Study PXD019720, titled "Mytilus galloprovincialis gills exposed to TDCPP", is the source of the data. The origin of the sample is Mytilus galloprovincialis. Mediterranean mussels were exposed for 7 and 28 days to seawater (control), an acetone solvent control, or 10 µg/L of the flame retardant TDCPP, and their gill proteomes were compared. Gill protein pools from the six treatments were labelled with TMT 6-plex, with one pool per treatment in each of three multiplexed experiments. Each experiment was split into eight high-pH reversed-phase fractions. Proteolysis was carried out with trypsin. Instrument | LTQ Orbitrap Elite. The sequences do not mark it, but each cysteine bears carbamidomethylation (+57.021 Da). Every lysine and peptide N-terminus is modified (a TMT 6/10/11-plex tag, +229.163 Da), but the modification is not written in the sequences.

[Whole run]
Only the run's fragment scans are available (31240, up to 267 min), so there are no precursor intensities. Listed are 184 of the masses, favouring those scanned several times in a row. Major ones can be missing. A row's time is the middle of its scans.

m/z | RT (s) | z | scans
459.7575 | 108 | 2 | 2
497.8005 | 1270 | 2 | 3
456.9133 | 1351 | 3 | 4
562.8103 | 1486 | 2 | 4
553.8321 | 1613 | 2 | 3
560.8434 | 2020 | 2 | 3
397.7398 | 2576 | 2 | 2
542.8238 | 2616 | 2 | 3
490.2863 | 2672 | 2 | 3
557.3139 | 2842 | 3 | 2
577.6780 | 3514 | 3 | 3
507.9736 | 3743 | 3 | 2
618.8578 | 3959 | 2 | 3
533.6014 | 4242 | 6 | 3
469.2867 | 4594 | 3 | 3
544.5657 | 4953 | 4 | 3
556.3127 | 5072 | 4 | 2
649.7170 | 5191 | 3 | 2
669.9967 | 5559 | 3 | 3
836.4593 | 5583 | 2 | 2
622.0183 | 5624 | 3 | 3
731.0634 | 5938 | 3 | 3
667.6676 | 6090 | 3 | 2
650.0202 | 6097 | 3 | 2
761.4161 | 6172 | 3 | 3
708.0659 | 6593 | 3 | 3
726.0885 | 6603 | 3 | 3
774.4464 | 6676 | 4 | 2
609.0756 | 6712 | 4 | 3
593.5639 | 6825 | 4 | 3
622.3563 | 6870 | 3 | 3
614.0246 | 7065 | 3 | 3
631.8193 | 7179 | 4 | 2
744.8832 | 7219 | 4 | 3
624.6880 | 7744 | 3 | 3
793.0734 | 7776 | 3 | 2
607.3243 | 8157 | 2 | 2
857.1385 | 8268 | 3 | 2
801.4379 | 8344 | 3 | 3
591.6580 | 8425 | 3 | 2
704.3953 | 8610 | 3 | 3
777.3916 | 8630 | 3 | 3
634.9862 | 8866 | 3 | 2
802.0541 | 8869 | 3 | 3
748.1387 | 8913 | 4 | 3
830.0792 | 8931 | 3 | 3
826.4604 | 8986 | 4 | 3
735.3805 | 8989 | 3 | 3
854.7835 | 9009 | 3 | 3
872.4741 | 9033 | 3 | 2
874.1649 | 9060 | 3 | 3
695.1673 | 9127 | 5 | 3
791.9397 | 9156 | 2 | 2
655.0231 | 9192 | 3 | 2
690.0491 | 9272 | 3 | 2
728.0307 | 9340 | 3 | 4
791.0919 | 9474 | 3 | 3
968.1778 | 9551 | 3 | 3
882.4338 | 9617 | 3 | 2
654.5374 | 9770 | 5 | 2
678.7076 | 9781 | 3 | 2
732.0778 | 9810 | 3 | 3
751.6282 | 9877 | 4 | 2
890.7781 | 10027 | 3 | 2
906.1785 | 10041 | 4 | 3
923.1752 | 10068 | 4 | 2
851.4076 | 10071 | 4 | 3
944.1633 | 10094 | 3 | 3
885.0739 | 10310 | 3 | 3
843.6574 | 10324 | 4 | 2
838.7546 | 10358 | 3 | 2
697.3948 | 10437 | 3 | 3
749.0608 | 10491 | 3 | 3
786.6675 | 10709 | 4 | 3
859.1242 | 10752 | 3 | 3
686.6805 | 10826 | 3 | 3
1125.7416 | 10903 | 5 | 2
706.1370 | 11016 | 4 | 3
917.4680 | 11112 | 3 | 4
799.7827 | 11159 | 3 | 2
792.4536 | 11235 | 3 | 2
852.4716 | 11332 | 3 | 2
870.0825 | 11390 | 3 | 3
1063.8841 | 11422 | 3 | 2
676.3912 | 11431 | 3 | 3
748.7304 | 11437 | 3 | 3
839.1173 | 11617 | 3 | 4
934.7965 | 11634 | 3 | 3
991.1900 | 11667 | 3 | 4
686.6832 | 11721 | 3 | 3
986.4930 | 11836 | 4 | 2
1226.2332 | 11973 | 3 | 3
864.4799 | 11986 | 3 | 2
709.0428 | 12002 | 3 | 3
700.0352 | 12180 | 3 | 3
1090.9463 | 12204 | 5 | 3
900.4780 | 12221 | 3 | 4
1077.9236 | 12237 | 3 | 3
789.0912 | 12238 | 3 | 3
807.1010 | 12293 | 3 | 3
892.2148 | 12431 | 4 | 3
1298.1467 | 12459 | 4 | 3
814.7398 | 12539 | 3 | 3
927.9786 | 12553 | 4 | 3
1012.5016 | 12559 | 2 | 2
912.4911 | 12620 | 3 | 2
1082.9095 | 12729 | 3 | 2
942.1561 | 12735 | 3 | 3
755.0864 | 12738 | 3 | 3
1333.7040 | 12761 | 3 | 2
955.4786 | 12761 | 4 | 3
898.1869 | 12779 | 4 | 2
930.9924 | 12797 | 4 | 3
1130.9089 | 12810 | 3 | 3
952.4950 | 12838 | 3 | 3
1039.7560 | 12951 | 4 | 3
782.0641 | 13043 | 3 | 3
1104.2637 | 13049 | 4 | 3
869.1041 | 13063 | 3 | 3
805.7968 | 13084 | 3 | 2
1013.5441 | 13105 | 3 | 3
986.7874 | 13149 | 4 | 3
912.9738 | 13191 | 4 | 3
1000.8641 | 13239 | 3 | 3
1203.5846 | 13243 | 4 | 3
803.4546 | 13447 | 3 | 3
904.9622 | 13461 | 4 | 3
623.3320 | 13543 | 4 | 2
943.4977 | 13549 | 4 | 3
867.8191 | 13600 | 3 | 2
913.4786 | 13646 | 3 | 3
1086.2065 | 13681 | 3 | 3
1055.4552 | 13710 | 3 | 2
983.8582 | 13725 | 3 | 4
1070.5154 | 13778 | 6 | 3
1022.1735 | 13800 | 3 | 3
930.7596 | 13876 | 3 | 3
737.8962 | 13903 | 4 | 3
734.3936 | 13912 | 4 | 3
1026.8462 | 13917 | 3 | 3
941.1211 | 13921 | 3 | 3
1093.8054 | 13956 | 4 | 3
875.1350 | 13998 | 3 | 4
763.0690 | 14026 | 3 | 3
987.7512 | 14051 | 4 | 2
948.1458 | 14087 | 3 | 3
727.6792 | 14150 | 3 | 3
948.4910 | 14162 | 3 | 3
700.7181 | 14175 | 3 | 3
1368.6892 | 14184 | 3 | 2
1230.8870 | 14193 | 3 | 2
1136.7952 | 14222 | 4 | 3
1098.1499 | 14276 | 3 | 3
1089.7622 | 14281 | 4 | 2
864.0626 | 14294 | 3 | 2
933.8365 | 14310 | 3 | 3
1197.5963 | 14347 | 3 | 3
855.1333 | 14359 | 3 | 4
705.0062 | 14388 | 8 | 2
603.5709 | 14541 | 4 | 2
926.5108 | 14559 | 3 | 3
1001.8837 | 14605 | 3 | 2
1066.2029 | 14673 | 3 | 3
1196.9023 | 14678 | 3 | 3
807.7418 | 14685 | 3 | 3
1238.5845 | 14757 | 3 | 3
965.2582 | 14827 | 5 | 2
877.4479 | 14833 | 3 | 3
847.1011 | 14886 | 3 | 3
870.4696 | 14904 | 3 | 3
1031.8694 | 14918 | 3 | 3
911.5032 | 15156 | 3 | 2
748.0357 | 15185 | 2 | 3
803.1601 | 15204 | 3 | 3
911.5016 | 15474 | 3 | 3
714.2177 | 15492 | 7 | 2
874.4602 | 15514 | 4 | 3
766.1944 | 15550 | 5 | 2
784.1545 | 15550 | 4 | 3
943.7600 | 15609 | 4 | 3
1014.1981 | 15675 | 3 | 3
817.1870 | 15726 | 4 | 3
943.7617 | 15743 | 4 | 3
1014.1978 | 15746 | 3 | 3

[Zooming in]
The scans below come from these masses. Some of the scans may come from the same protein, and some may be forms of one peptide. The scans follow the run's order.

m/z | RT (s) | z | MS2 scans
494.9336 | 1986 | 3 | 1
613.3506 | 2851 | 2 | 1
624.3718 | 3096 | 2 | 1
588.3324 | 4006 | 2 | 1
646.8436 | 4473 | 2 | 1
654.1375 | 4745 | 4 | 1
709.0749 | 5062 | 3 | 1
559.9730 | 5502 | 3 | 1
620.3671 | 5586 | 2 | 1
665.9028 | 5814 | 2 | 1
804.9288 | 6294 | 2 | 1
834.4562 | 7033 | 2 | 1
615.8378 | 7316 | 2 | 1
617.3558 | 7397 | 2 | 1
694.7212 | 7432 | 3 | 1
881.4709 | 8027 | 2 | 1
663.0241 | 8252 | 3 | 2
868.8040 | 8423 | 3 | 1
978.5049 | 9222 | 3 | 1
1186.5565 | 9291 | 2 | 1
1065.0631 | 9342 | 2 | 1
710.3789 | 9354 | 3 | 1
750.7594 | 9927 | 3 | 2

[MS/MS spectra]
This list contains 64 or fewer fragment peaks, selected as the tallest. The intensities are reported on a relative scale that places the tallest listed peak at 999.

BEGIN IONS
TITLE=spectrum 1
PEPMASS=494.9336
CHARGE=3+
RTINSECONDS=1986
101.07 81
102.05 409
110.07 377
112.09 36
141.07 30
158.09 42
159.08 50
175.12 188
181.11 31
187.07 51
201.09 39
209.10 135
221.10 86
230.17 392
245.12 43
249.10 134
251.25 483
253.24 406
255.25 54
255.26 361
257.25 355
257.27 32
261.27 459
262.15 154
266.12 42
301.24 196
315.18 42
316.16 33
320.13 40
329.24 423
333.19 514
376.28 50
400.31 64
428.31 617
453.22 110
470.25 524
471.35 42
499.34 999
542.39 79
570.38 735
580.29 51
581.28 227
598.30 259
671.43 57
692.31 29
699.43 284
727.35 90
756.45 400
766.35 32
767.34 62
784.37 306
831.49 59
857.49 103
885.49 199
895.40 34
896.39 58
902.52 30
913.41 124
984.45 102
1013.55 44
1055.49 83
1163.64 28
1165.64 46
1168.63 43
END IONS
Match: VVAAEGEQHASR
Posterior probability: 0.99
Protein: a variant or close relative of Band 7 domain-containing protein (MGAL_10B022044, A0A8B6CWV3)
Fragment ions: Q immonium = 101.07 | E immonium = 102.05 | H immonium = 110.07 | R-NH3 immonium = 112.09 | internal AS-H2O = 141.07 | y1-NH3 = 158.09 | internal AS = 159.08 | y1 = 175.12 | internal HA-CO = 181.11 | internal EG = 187.07 | internal AE = 201.09 | internal HA = 209.10 | cleaved tag = 230.17 | y2-NH3 = 245.12 | y2 = 262.15 | internal QH = 266.12 | a1 = 301.24 | y3-H2O = 315.18 | y3-NH3 = 316.16 | b1 = 329.24 | y3 = 333.19 | a2 = 400.31 | b2 = 428.31 | y4-NH3 = 453.22 | y4 = 470.25 | a3 = 471.35 | b3 = 499.34 | a4 = 542.39 | b4 = 570.38 | y5-H2O = 580.29 | y5-NH3 = 581.28 | y5 = 598.30 | a5 = 671.43 | b5 = 699.43 | y6 = 727.35 | b6 = 756.45 | y7-H2O = 766.35 | y7-NH3 = 767.34 | y7 = 784.37 | a7 = 857.49 | b7 = 885.49 | y8-H2O = 895.40 | y8-NH3 = 896.39 | y8 = 913.41 | y9 = 984.45 | b8 = 1013.55 | y10 = 1055.49

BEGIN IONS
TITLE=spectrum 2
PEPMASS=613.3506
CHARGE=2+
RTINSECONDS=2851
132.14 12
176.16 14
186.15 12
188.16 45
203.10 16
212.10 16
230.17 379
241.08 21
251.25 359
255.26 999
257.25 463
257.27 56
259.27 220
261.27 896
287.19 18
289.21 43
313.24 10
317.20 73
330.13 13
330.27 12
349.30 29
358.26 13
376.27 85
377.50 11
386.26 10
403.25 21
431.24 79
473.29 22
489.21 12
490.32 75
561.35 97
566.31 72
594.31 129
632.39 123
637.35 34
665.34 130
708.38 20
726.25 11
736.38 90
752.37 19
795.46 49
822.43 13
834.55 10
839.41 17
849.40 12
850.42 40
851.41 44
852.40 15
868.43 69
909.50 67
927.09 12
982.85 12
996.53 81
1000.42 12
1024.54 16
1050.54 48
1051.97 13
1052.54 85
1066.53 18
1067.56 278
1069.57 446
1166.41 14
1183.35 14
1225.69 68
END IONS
Match: SNYAANK
Posterior probability: 0.99
Protein: Uncharacterized protein (MGAL_10B029061, A0A8B6CEW4)
Fragment ions: cleaved tag = 230.17 | a1 = 289.21 | b1 = 317.20 | y1-H2O = 358.26 | y1 = 376.27 | a2 = 403.25 | b2 = 431.24 | y2-NH3 = 473.29 | y2 = 490.32 | y3 = 561.35 | a3 = 566.31 | b3 = 594.31 | y4 = 632.39 | a4 = 637.35 | b4 = 665.34 | a5 = 708.38 | b5 = 736.38 | y5 = 795.46 | a6 = 822.43 | b6 = 850.42 | y6 = 909.50 | parent = 1225.69

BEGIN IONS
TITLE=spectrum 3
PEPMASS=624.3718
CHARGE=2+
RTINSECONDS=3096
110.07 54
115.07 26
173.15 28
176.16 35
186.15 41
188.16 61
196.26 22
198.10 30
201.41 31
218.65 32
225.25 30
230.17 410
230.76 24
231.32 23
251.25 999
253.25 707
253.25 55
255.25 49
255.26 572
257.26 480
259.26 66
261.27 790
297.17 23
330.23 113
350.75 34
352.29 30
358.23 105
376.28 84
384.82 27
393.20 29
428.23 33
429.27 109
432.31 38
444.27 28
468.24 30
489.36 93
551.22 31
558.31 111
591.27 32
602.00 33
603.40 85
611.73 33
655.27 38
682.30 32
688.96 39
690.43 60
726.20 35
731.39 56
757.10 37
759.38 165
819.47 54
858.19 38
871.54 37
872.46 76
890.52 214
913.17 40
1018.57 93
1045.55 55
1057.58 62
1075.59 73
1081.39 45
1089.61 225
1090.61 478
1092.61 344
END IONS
Match: QAESNLK
Posterior probability: 0.99
Protein: Dynein heavy chain, axonemal (MGAL_10B063052, A0A8B6HBF9)
Fragment ions: cleaved tag = 230.17 | a1 = 330.23 | b1 = 358.23 | y1 = 376.28 | b2 = 429.27 | y2 = 489.36 | b3 = 558.31 | y3 = 603.40 | y4 = 690.43 | a5 = 731.39 | b5 = 759.38 | y5 = 819.47 | b6 = 872.46 | y6 = 890.52

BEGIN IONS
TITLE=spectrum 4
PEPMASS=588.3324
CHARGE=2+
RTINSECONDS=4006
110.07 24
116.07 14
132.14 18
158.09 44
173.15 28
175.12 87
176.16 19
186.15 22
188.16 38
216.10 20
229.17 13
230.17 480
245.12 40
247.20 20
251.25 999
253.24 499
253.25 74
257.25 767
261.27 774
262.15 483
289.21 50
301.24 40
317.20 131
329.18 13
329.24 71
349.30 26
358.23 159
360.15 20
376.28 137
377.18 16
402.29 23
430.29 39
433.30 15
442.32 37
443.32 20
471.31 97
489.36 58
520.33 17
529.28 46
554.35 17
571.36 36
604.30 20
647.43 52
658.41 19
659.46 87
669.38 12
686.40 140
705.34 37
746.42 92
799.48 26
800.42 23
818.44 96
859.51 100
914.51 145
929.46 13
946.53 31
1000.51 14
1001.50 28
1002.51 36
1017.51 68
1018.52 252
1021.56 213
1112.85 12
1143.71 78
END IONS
Match: QITNLDSR
Posterior probability: 0.99
Protein: Alpha-mannosidase (MGAL_10B028265, A0A8B6FCA2)
Fragment ions: y1-NH3 = 158.09 | y1 = 175.12 | cleaved tag = 230.17 | y2-NH3 = 245.12 | y2 = 262.15 | internal ITN = 329.18 | b1 = 358.23 | y3-NH3 = 360.15 | y3 = 377.18 | a2 = 443.32 | b2 = 471.31 | b3-H2O = 554.35 | y5 = 604.30 | a4 = 658.41 | b4-NH3 = 669.38 | b4 = 686.40 | b5 = 799.48 | y7-H2O = 800.42 | y7 = 818.44 | b6 = 914.51

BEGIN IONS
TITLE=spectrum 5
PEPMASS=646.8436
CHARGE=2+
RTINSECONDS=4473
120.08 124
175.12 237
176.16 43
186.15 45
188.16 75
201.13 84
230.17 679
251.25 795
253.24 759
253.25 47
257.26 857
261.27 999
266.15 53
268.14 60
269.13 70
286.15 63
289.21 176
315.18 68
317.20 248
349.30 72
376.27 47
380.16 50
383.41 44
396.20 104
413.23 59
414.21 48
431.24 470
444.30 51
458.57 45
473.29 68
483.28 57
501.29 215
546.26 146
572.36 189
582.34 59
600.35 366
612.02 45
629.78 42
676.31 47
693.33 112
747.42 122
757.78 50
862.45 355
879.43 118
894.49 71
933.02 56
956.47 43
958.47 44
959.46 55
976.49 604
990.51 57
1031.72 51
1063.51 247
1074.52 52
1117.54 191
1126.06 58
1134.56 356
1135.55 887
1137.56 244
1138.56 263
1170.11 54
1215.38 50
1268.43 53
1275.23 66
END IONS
Match: SPSVFDQQR
Posterior probability: 0.99
Protein: Myosin I (MGAL_10B026150, A0A8B6BZN5)
Fragment ions: F immonium = 120.08 | y1 = 175.12 | cleaved tag = 230.17 | y2-NH3 = 286.15 | a1 = 289.21 | b1 = 317.20 | y3-H2O = 413.23 | y3-NH3 = 414.21 | y3 = 431.24 | a3 = 473.29 | b3-H2O = 483.28 | b3 = 501.29 | y4 = 546.26 | a4 = 572.36 | b4-H2O = 582.34 | b4 = 600.35 | y5-NH3 = 676.31 | y5 = 693.33 | b5 = 747.42 | b6 = 862.45 | y7 = 879.43 | y8-H2O = 958.47 | y8-NH3 = 959.46 | y8 = 976.49 | b7 = 990.51

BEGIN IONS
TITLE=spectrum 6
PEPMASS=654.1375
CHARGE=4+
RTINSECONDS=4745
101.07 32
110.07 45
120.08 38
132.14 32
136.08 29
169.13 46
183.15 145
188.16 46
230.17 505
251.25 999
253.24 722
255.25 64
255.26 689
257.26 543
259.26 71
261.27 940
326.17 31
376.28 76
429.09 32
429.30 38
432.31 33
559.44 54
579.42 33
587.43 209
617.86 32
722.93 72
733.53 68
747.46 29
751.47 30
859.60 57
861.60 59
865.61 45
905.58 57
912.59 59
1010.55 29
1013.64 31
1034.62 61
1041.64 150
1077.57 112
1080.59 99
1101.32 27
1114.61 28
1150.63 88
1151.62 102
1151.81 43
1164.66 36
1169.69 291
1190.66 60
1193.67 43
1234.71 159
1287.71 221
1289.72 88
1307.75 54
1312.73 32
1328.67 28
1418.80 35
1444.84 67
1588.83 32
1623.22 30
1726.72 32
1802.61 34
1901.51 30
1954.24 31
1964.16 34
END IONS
Match: KPVEEQPIAEEGDKK
Posterior probability: 0.99
Protein: Sperm flagellar protein 2 (MGAL_10B022787, A0A8B6BJV7)
Fragment ions: Q immonium = 101.07 | cleaved tag = 230.17 | y1 = 376.28 | a1 = 559.44 | b1 = 587.43 | y7++ = 617.86 | y9++ = 722.93 | y2 = 733.53 | y4 = 905.58 | b4 = 912.59 | a5 = 1013.64 | y5 = 1034.62 | b5 = 1041.64 | b6 = 1169.69 | y7 = 1234.71 | y9 = 1444.84

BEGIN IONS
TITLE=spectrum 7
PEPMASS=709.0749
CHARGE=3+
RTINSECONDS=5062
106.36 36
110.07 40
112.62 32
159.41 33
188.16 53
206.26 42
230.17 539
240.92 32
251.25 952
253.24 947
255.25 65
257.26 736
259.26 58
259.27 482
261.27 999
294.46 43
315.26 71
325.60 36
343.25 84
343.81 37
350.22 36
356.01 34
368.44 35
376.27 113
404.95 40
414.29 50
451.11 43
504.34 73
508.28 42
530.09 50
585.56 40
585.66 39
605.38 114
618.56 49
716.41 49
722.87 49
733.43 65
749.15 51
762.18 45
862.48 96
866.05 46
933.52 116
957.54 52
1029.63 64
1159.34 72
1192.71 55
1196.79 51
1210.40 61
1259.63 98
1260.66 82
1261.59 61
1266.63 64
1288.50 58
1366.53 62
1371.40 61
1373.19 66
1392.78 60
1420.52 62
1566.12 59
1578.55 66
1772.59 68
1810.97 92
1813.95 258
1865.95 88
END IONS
Match: LAKEEYAEQTQK
Posterior probability: 0.90
Protein: Sperm flagellar protein 2 (MGAL_10B022787, A0A8B6BJV7)
Fragment ions: cleaved tag = 230.17 | a1 = 315.26 | b1 = 343.25 | y1 = 376.27 | b2 = 414.29 | y2 = 504.34 | y3 = 605.38 | y4-NH3 = 716.41 | y4 = 733.43 | y5 = 862.48 | y6 = 933.52 | b5 = 1029.63 | b6 = 1192.71 | b8 = 1392.78

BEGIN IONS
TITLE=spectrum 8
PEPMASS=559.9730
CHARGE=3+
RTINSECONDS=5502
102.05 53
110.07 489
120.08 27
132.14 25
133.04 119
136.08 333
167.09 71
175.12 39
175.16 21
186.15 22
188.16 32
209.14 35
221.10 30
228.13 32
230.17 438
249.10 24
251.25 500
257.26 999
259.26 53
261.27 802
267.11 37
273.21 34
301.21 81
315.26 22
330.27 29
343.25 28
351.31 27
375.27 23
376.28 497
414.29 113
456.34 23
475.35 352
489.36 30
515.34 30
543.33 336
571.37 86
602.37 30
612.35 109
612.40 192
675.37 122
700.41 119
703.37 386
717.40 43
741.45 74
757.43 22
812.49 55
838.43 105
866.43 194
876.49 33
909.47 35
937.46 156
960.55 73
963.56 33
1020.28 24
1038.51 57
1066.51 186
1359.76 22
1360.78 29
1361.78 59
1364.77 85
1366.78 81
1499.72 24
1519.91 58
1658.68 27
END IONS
Match: AIECYAEHVK
Posterior probability: 0.99
Protein: Uncharacterized protein (MGAL_10B049184, A0A8B6DH49)
Fragment ions: E immonium = 102.05 | H immonium = 110.07 | C(cam) immonium = 133.04 | Y immonium = 136.08 | cleaved tag = 230.17 | internal EH-H2O = 249.10 | internal EH = 267.11 | a1 = 273.21 | b1 = 301.21 | y1 = 376.28 | b2 = 414.29 | y2 = 475.35 | a3 = 515.34 | b3 = 543.33 | y3 = 612.40 | a4 = 675.37 | b4 = 703.37 | y4 = 741.45 | y5 = 812.49 | a5 = 838.43 | b5 = 866.43 | a6 = 909.47 | b6 = 937.46 | b7 = 1066.51

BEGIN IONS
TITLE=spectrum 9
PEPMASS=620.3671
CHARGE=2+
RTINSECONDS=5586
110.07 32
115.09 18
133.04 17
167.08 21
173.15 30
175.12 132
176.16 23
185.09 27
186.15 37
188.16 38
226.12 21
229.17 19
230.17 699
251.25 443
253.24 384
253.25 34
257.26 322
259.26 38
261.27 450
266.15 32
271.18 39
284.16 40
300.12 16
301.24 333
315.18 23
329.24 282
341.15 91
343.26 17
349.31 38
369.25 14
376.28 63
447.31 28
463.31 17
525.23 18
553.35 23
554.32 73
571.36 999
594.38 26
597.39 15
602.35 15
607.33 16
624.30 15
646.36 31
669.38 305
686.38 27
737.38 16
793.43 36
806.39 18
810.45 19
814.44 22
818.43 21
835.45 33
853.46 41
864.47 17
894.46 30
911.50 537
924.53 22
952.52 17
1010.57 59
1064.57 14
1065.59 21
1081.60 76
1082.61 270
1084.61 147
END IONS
Match: VPQDPSVLR
Posterior probability: 0.98
Protein: Ubiquitin-like domain-containing protein (MGAL_10B019503, A0A8B6FCP3)
Fragment ions: internal PS-H2O = 167.08 | y1 = 175.12 | internal PS = 185.09 | internal PQ = 226.12 | cleaved tag = 230.17 | internal PSV-H2O = 266.15 | y2-NH3 = 271.18 | internal PSV = 284.16 | internal DPS = 300.12 | a1 = 301.24 | b1 = 329.24 | internal PQD = 341.15 | internal PQDPS = 525.23 | y5-H2O = 553.35 | y5-NH3 = 554.32 | y5 = 571.36 | internal PQDPSV = 624.30 | b4 = 669.38 | y6 = 686.38 | y7 = 814.44 | b6-H2O = 835.45 | b6 = 853.46 | y8-NH3 = 894.46 | y8 = 911.50

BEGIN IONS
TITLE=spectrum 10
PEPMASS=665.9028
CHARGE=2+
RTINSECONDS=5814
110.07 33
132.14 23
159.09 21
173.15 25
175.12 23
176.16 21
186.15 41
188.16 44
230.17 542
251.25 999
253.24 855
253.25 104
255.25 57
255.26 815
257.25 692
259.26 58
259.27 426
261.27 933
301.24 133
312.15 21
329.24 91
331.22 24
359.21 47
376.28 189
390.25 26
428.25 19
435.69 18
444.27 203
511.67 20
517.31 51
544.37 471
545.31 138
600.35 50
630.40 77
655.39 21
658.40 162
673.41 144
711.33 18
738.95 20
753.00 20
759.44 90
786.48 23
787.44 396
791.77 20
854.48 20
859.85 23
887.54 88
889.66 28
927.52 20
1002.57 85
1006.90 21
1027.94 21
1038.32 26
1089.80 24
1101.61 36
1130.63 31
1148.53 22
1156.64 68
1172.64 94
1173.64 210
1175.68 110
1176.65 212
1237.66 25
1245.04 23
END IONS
Match: VDTLEPAK
Posterior probability: 0.99
Protein: Leucine-rich repeat-containing protein 23 (MGAL_10B078469, A0A8B6G4D5)
Fragment ions: cleaved tag = 230.17 | a1 = 301.24 | b1 = 329.24 | y1 = 376.28 | b2 = 444.27 | a3 = 517.31 | y3 = 544.37 | b3 = 545.31 | a4 = 630.40 | b4 = 658.40 | y4 = 673.41 | a5 = 759.44 | y5 = 786.48 | b5 = 787.44 | y6 = 887.54 | y7 = 1002.57

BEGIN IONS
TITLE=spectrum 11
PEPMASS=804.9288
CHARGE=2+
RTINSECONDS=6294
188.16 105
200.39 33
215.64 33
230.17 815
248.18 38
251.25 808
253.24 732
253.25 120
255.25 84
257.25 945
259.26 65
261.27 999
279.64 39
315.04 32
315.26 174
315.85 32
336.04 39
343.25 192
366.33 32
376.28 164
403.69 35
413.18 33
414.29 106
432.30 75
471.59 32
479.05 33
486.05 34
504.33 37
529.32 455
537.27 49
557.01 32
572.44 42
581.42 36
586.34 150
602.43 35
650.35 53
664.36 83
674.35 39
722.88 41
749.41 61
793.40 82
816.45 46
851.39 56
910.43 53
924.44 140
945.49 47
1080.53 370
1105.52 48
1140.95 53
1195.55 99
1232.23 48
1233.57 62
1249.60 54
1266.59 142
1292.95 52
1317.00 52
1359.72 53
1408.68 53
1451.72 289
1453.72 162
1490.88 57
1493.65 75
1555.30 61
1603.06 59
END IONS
Match: LAN(+0.98)GVMECQK
Posterior probability: 0.99
Protein: Alpha-mannosidase (MGAL_10B028265, A0A8B6FCA2)
Fragment ions: cleaved tag = 230.17 | a1 = 315.26 | b1 = 343.25 | y1 = 376.28 | b2 = 414.29 | y2 = 504.33 | b3 = 529.32 | b4 = 586.34 | y3 = 664.36 | y4 = 793.40 | b6 = 816.45 | y5 = 924.44 | b7 = 945.49 | y7 = 1080.53 | b8 = 1105.52 | y8 = 1195.55 | b9 = 1233.57 | y9 = 1266.59

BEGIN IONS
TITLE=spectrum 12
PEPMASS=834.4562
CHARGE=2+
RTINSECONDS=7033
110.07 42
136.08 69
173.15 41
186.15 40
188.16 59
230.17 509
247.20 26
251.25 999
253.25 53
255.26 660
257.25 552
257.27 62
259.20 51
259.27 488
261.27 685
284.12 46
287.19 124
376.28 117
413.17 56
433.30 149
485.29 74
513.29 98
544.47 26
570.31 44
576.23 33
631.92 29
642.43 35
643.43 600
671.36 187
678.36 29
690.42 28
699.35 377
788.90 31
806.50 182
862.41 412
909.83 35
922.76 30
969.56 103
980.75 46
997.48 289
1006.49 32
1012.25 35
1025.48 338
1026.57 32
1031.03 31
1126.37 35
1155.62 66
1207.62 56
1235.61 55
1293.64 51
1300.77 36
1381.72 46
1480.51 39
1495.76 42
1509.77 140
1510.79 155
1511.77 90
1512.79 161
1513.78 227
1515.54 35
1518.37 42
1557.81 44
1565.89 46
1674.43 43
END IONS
Match: GPEGEYYPLGK
Posterior probability: 0.99
Protein: Zonadhesin (MGAL_10B036615, A0A8B6D481)
Fragment ions: Y immonium = 136.08 | cleaved tag = 230.17 | a1 = 259.20 | internal PEG = 284.12 | b1 = 287.19 | y1 = 376.28 | internal PEGE = 413.17 | y2 = 433.30 | a3 = 485.29 | b3 = 513.29 | b4 = 570.31 | internal PEGEY = 576.23 | y4 = 643.43 | a5 = 671.36 | b5 = 699.35 | y5 = 806.50 | b6 = 862.41 | y6 = 969.56 | a7 = 997.48 | b7 = 1025.48 | y8 = 1155.62 | a9 = 1207.62 | b9 = 1235.61 | y10 = 1381.72

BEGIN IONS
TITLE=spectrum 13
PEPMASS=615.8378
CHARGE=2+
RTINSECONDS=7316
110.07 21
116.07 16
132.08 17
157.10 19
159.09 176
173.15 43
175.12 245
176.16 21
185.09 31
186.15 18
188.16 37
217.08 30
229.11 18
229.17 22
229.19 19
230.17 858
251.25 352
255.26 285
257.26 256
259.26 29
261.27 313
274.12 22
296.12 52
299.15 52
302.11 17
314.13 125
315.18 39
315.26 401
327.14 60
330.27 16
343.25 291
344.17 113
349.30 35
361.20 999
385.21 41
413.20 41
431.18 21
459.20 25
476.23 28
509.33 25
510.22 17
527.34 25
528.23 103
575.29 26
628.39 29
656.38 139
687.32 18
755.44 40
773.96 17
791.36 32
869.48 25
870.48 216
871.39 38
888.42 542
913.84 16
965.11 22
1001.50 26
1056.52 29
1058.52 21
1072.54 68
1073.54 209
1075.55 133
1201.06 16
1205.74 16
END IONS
Match: IPSEVDWR
Posterior probability: 0.99
Protein: Cathepsin L (MGAL_10B040141, A0A8B6E8W0)
Fragment ions: internal PS-CO = 157.10 | W immonium = 159.09 | y1 = 175.12 | internal PS = 185.09 | internal SE = 217.08 | cleaved tag = 230.17 | internal DW-CO = 274.12 | internal PSE-H2O = 296.12 | internal DW = 302.11 | internal PSE = 314.13 | a1 = 315.26 | b1 = 343.25 | y2-NH3 = 344.17 | y2 = 361.20 | internal PSEV = 413.20 | internal SEVD = 431.18 | y3-NH3 = 459.20 | y3 = 476.23 | b3-H2O = 509.33 | b3 = 527.34 | internal PSEVD = 528.23 | y4 = 575.29 | a4 = 628.39 | b4 = 656.38 | b5 = 755.44 | y6 = 791.36 | b6 = 870.48 | y7-NH3 = 871.39 | y7 = 888.42

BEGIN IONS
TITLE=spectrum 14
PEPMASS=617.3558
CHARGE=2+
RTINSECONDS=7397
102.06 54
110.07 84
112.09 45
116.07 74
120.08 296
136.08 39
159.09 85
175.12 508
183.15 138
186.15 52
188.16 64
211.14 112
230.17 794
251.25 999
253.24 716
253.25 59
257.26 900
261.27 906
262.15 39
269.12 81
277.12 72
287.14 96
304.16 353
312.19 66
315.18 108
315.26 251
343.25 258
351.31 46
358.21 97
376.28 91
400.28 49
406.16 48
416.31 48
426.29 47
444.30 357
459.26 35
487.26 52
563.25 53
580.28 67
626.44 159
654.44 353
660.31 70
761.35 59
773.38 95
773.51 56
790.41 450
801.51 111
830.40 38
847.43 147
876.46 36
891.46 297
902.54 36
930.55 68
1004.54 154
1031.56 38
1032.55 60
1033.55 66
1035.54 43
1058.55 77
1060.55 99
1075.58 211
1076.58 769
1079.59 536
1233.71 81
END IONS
Match: ITPIFEER
Posterior probability: 0.99
Protein: alpha-L-fucosidase (MGAL_10B020614, A0A8B6BNN3)
Fragment ions: E immonium = 102.06 | R-NH3 immonium = 112.09 | F immonium = 120.08 | y1 = 175.12 | cleaved tag = 230.17 | y2-NH3 = 287.14 | y2 = 304.16 | internal TPI = 312.19 | a1 = 315.26 | b1 = 343.25 | internal PIF = 358.21 | internal FEE = 406.16 | a2 = 416.31 | b2-H2O = 426.29 | b2 = 444.30 | internal TPIF = 459.26 | internal PIFE = 487.26 | y4-NH3 = 563.25 | y4 = 580.28 | a4 = 626.44 | b4 = 654.44 | y6-NH3 = 773.38 | a5 = 773.51 | y6 = 790.41 | b5 = 801.51 | y7 = 891.46 | b6 = 930.55 | parent = 1233.71

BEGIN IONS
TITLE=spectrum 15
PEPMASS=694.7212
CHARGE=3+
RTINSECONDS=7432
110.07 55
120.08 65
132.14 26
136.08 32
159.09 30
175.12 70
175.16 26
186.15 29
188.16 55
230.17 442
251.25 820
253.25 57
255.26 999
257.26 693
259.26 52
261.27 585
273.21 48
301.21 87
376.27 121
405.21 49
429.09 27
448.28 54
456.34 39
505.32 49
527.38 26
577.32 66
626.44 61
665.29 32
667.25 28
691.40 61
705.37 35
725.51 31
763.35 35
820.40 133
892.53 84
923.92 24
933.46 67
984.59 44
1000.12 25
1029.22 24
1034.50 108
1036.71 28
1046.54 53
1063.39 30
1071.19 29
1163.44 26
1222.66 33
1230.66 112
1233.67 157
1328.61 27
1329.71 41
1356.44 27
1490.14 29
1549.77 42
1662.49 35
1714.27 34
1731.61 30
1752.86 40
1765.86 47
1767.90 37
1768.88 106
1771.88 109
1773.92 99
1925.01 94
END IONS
Match: AFEQDVDKWEK
Posterior probability: 0.90
Protein: Dynein heavy chain, axonemal (MGAL_10B063052, A0A8B6HBF9)
Fragment ions: F immonium = 120.08 | W immonium = 159.09 | cleaved tag = 230.17 | a1 = 273.21 | b1 = 301.21 | y1 = 376.27 | b2 = 448.28 | y2 = 505.32 | b3 = 577.32 | y3 = 691.40 | b4 = 705.37 | b5 = 820.40 | b7 = 1034.50

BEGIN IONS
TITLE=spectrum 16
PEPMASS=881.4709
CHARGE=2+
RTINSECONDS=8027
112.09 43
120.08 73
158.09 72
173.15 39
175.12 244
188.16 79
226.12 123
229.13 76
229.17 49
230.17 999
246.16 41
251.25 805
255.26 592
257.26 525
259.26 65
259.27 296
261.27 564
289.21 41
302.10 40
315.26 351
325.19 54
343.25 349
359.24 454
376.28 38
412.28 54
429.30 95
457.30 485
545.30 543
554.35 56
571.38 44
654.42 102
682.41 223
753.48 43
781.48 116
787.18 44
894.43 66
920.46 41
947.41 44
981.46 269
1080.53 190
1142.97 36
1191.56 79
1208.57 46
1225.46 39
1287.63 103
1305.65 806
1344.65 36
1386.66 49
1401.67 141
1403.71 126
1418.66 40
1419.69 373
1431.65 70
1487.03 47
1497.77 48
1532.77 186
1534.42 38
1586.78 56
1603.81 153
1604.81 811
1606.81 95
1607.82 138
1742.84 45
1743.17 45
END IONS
Match: LNPQVSSFDADIAR
Posterior probability: 0.99
Protein: Dynein heavy chain, axonemal (MGAL_10B063052, A0A8B6HBF9)
Fragment ions: R-NH3 immonium = 112.09 | F immonium = 120.08 | y1-NH3 = 158.09 | y1 = 175.12 | internal PQ = 226.12 | y2-NH3 = 229.13 | cleaved tag = 230.17 | y2 = 246.16 | internal DAD = 302.10 | a1 = 315.26 | internal PQV = 325.19 | b1 = 343.25 | y3 = 359.24 | a2 = 429.30 | b2 = 457.30 | y5 = 545.30 | b3 = 554.35 | a4 = 654.42 | b4 = 682.41 | a5 = 753.48 | b5 = 781.48 | y8 = 894.43 | y9 = 981.46 | y10 = 1080.53 | y11-NH3 = 1191.56 | y12-H2O = 1287.63 | y12 = 1305.65 | y13-H2O = 1401.67 | b11 = 1403.71 | y13 = 1419.69

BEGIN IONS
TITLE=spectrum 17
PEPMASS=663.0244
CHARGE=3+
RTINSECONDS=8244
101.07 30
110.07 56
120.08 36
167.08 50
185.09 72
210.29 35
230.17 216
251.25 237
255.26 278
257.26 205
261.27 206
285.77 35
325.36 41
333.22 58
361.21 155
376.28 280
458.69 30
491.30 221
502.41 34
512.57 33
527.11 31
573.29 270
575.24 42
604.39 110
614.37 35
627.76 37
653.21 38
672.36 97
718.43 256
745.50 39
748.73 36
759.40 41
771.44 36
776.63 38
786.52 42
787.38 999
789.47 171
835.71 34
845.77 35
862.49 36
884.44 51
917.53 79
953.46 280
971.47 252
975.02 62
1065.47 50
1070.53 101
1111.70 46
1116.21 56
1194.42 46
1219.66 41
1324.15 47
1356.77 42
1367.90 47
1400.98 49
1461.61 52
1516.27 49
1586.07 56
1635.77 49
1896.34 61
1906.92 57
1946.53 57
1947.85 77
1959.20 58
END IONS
Match: MPDVDPSVQANLDK
Posterior probability: 0.99
Protein: ATP synthase-coupling factor 6, mitochondrial (MGAL_10B092373A, A0A8B6GBE6)
Fragment ions: Q immonium = 101.07 | internal PS-H2O = 167.08 | internal PS = 185.09 | cleaved tag = 230.17 | a1 = 333.22 | b1 = 361.21 | y1 = 376.28 | y2 = 491.30 | b3 = 573.29 | y3 = 604.39 | b4 = 672.36 | y4 = 718.43 | b5 = 787.38 | y5 = 789.47 | b6 = 884.44 | y6 = 917.53 | b7-H2O = 953.46 | b7 = 971.47

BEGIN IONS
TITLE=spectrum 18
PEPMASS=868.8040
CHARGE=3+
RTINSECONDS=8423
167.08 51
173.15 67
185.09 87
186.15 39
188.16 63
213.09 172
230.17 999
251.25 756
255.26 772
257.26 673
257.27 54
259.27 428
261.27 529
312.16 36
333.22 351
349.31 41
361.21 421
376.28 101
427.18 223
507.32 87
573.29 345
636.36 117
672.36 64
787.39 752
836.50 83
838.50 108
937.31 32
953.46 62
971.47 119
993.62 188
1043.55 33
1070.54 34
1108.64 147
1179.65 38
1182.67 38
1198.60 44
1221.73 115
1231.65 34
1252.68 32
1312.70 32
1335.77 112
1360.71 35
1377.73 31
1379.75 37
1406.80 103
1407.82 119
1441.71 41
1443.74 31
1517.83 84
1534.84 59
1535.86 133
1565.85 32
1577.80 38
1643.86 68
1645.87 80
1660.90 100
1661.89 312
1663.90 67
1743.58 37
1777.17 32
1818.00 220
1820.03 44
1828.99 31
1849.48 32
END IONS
Compared with scan 17, the neutral mass is about 617.34 Da heavier. The peaks in common include scan 17's b1, b3, b4, b5, b7 and y1. Shifted by that mass: scan 17's y2 to 1108.64 (y5 here), y3 to 1221.73 (y6 here), y4 to 1335.77 (y7 here), y5 to 1406.80 (y8 here).
Match: MPDVDPSVQANLDKEMK
Posterior probability: 0.99
Protein: ATP synthase-coupling factor 6, mitochondrial (MGAL_10B092373A, A0A8B6GBE6)
Fragment ions: cleaved tag = 230.17 | internal PDV = 312.16 | a1 = 333.22 | b1 = 361.21 | y1 = 376.28 | internal PDVD = 427.18 | y2 = 507.32 | b3 = 573.29 | y3 = 636.36 | b4 = 672.36 | b5 = 787.39 | b7-H2O = 953.46 | b7 = 971.47 | y4 = 993.62 | b8 = 1070.54 | y5 = 1108.64 | b9 = 1198.60 | y6 = 1221.73 | y7 = 1335.77 | y8 = 1406.80 | y9-NH3 = 1517.83

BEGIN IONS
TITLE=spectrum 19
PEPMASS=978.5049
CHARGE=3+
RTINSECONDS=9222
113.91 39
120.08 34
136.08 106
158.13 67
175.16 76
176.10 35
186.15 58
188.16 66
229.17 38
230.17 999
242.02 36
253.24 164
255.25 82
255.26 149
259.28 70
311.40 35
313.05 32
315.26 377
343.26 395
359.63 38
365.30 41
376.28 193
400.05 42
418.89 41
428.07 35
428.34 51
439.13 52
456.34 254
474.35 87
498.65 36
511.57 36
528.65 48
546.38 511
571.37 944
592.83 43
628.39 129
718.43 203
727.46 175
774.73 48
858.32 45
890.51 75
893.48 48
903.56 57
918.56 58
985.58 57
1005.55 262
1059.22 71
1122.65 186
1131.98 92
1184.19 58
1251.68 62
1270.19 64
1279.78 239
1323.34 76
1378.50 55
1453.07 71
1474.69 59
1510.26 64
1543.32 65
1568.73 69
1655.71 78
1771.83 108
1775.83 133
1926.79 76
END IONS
Match: LLN(+0.98)GVYDCACEEGFKGDGIK
Posterior probability: 0.99
Protein: Zonadhesin (MGAL_10B036615, A0A8B6D481)
Fragment ions: F immonium = 120.08 | Y immonium = 136.08 | cleaved tag = 230.17 | a1 = 315.26 | b1 = 343.26 | y1 = 376.28 | a2 = 428.34 | internal YDC = 439.13 | b2 = 456.34 | y3 = 546.38 | b3 = 571.37 | b4 = 628.39 | y5 = 718.43 | b5 = 727.46 | b6 = 890.51 | b7 = 1005.55 | y8 = 1279.78

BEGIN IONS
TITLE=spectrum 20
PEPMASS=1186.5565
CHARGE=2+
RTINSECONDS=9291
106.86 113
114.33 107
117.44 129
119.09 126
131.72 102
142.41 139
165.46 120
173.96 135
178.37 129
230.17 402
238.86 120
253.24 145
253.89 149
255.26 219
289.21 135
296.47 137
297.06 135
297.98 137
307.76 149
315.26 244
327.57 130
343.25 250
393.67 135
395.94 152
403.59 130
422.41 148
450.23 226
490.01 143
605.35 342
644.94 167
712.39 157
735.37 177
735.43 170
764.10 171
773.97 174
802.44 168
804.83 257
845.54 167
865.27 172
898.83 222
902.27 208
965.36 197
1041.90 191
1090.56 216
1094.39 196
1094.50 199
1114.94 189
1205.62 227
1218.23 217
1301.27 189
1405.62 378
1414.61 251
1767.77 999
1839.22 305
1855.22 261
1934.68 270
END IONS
Match: IFDPTMSVCNVENADSSTR
Posterior probability: 0.60
Protein: Band 7 domain-containing protein (MGAL_10B022044, A0A8B6CWV3), if the peptide is right
Fragment ions: cleaved tag = 230.17 | a1 = 315.26 | b1 = 343.25 | y4 = 450.23 | b3 = 605.35 | y16 = 1767.77

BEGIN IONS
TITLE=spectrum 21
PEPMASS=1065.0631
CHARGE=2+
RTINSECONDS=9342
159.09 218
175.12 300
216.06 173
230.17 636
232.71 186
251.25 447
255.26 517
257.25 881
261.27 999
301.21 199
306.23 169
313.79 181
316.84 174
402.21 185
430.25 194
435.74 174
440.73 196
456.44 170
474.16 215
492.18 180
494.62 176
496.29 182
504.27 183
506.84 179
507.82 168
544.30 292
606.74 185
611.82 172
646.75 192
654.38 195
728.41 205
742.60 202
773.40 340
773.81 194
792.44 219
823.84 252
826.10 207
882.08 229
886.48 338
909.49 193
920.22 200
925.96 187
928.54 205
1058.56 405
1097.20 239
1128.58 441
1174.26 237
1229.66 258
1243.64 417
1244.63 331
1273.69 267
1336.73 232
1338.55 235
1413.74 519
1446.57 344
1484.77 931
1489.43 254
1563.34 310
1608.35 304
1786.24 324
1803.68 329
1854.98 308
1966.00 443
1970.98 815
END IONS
Match: AENTAGLGQGWAIVEVER
Posterior probability: 0.99
Protein: Heparan sulfate proteoglycan 2 (Perlecan) (MGAL_10B011369, A0A8B6D4G6)
Fragment ions: W immonium = 159.09 | y1 = 175.12 | cleaved tag = 230.17 | b1 = 301.21 | b2 = 430.25 | b3 = 544.30 | b6 = 773.40 | b7 = 886.48 | y9 = 1058.56 | b10 = 1128.58 | y11 = 1243.64 | y13 = 1413.74 | y14 = 1484.77

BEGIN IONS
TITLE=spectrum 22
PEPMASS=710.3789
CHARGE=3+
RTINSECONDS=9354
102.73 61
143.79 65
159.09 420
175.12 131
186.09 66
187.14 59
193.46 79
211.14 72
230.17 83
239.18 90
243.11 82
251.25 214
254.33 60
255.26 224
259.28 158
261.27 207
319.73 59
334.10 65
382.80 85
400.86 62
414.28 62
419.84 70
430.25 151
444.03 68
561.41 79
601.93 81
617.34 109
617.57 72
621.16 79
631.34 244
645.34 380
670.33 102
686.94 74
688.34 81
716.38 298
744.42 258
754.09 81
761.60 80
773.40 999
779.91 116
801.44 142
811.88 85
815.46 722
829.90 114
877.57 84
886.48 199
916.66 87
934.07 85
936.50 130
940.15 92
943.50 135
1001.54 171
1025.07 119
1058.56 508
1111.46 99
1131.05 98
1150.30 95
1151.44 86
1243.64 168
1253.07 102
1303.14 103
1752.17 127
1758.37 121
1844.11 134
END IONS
The same neutral mass as scan 21, in a different charge state and at about the same time. Shared peaks include that scan's b2, b6, b7, y1, y9 and y11.
Match: AENTAGLGQGWAIVEVER
Posterior probability: 0.99
Protein: Heparan sulfate proteoglycan 2 (Perlecan) (MGAL_10B011369, A0A8B6D4G6)
Fragment ions: W immonium = 159.09 | y1 = 175.12 | internal GQ = 186.09 | cleaved tag = 230.17 | internal GQG = 243.11 | b2 = 430.25 | a4 = 617.34 | y5 = 631.34 | b4 = 645.34 | b5 = 716.38 | y6 = 744.42 | b6 = 773.40 | y7 = 815.46 | b7 = 886.48 | b8 = 943.50 | y8 = 1001.54 | y9 = 1058.56 | y11 = 1243.64

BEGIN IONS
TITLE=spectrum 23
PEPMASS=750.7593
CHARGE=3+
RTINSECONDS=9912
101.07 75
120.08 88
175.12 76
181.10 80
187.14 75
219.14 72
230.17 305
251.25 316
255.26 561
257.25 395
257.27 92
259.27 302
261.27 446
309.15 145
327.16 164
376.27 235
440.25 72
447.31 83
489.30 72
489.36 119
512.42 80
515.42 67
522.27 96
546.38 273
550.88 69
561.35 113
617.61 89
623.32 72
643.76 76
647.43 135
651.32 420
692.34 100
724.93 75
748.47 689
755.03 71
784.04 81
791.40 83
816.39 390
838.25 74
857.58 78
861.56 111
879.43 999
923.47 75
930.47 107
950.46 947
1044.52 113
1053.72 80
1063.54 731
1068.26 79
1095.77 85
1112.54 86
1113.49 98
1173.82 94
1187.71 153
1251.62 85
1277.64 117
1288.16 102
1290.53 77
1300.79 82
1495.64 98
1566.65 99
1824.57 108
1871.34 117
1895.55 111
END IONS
Match: EYEVEAIPTQITTGLK
Posterior probability: 0.99
Protein: Uncharacterized protein (MGAL_10B029061, A0A8B6CEW4)
Fragment ions: Q immonium = 101.07 | cleaved tag = 230.17 | internal PTQ-H2O = 309.15 | internal PTQ = 327.16 | y1 = 376.27 | internal IPTQ = 440.25 | y2 = 489.36 | b2 = 522.27 | y3 = 546.38 | a3 = 623.32 | y4 = 647.43 | b3 = 651.32 | y5 = 748.47 | y6 = 861.56 | b5 = 879.43 | b6 = 950.46 | b7 = 1063.54 | y9 = 1187.71 | y10 = 1300.79

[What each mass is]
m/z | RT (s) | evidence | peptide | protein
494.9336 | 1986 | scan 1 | VVAAEGEQHASR | a variant or close relative of Band 7 domain-containing protein (A0A8B6CWV3)
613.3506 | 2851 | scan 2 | SNYAANK | Uncharacterized protein (A0A8B6CEW4)
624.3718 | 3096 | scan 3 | QAESNLK | Dynein heavy chain, axonemal (A0A8B6HBF9)
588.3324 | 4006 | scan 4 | QITNLDSR | Alpha-mannosidase (A0A8B6FCA2)
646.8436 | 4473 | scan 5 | SPSVFDQQR | Myosin I (A0A8B6BZN5)
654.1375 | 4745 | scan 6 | KPVEEQPIAEEGDKK | Sperm flagellar protein 2 (A0A8B6BJV7)
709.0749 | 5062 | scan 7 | LAKEEYAEQTQK | Sperm flagellar protein 2 (A0A8B6BJV7)
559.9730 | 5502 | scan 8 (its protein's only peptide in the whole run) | AIECYAEHVK | Uncharacterized protein (A0A8B6DH49) (rests on one peptide)
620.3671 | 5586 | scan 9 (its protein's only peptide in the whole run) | VPQDPSVLR | Ubiquitin-like domain-containing protein (A0A8B6FCP3) (rests on one peptide)
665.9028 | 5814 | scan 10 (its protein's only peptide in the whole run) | VDTLEPAK | Leucine-rich repeat-containing protein 23 (A0A8B6G4D5) (rests on one peptide)
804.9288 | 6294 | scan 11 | LAN(+0.98)GVMECQK | Alpha-mannosidase (A0A8B6FCA2)
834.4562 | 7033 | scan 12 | GPEGEYYPLGK | Zonadhesin (A0A8B6D481)
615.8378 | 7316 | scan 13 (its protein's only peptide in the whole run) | IPSEVDWR | Cathepsin L (A0A8B6E8W0) (rests on one peptide)
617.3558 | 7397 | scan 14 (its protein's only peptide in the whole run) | ITPIFEER | alpha-L-fucosidase (A0A8B6BNN3) (rests on one peptide)
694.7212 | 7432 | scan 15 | AFEQDVDKWEK | Dynein heavy chain, axonemal (A0A8B6HBF9)
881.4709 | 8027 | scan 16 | LNPQVSSFDADIAR | Dynein heavy chain, axonemal (A0A8B6HBF9)
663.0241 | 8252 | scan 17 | MPDVDPSVQANLDK | ATP synthase-coupling factor 6, mitochondrial (A0A8B6GBE6)
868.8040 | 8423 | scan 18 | MPDVDPSVQANLDKEMK | ATP synthase-coupling factor 6, mitochondrial (A0A8B6GBE6)
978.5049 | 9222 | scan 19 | LLN(+0.98)GVYDCACEEGFKGDGIK | Zonadhesin (A0A8B6D481)
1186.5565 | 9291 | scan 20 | IFDPTMSVCNVENADSSTR (uncertain) | Band 7 domain-containing protein (A0A8B6CWV3), if the peptide is right
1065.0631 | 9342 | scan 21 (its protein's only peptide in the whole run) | AENTAGLGQGWAIVEVER | Heparan sulfate proteoglycan 2 (Perlecan) (A0A8B6D4G6) (rests on one peptide)
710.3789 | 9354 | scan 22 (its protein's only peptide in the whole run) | AENTAGLGQGWAIVEVER | Heparan sulfate proteoglycan 2 (Perlecan) (A0A8B6D4G6) (rests on one peptide)
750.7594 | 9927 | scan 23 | EYEVEAIPTQITTGLK | Uncharacterized protein (A0A8B6CEW4)

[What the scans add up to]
- Scans 2 and 23: 2 peptides of Uncharacterized protein (MGAL_10B029061, A0A8B6CEW4). These scans cover residues 195-201 and 211-226 of its 323 residues.
- Scans 3, 15 and 16: 3 peptides of Dynein heavy chain, axonemal (MGAL_10B063052, A0A8B6HBF9). These scans cover residues 356-362, 1081-1094 and 1522-1532 of its 2006 residues.
- Scans 4 and 11: 2 peptides of Alpha-mannosidase (MGAL_10B028265, A0A8B6FCA2). These scans cover residues 329-338 and 497-504 of its 662 residues.
- Scans 6 and 7: 2 peptides of Sperm flagellar protein 2 (MGAL_10B022787, A0A8B6BJV7). These scans cover residues 396-407 and 1281-1295 of its 1887 residues.
- Scans 12 and 19: 2 peptides of Zonadhesin (MGAL_10B036615, A0A8B6D481). These scans cover residues 1062-1081 and 1562-1572 of its 2485 residues.
- Scans 17 and 18: 2 peptides of ATP synthase-coupling factor 6, mitochondrial (MGAL_10B092373A, A0A8B6GBE6). These scans cover residues 64-80 of its 105 residues.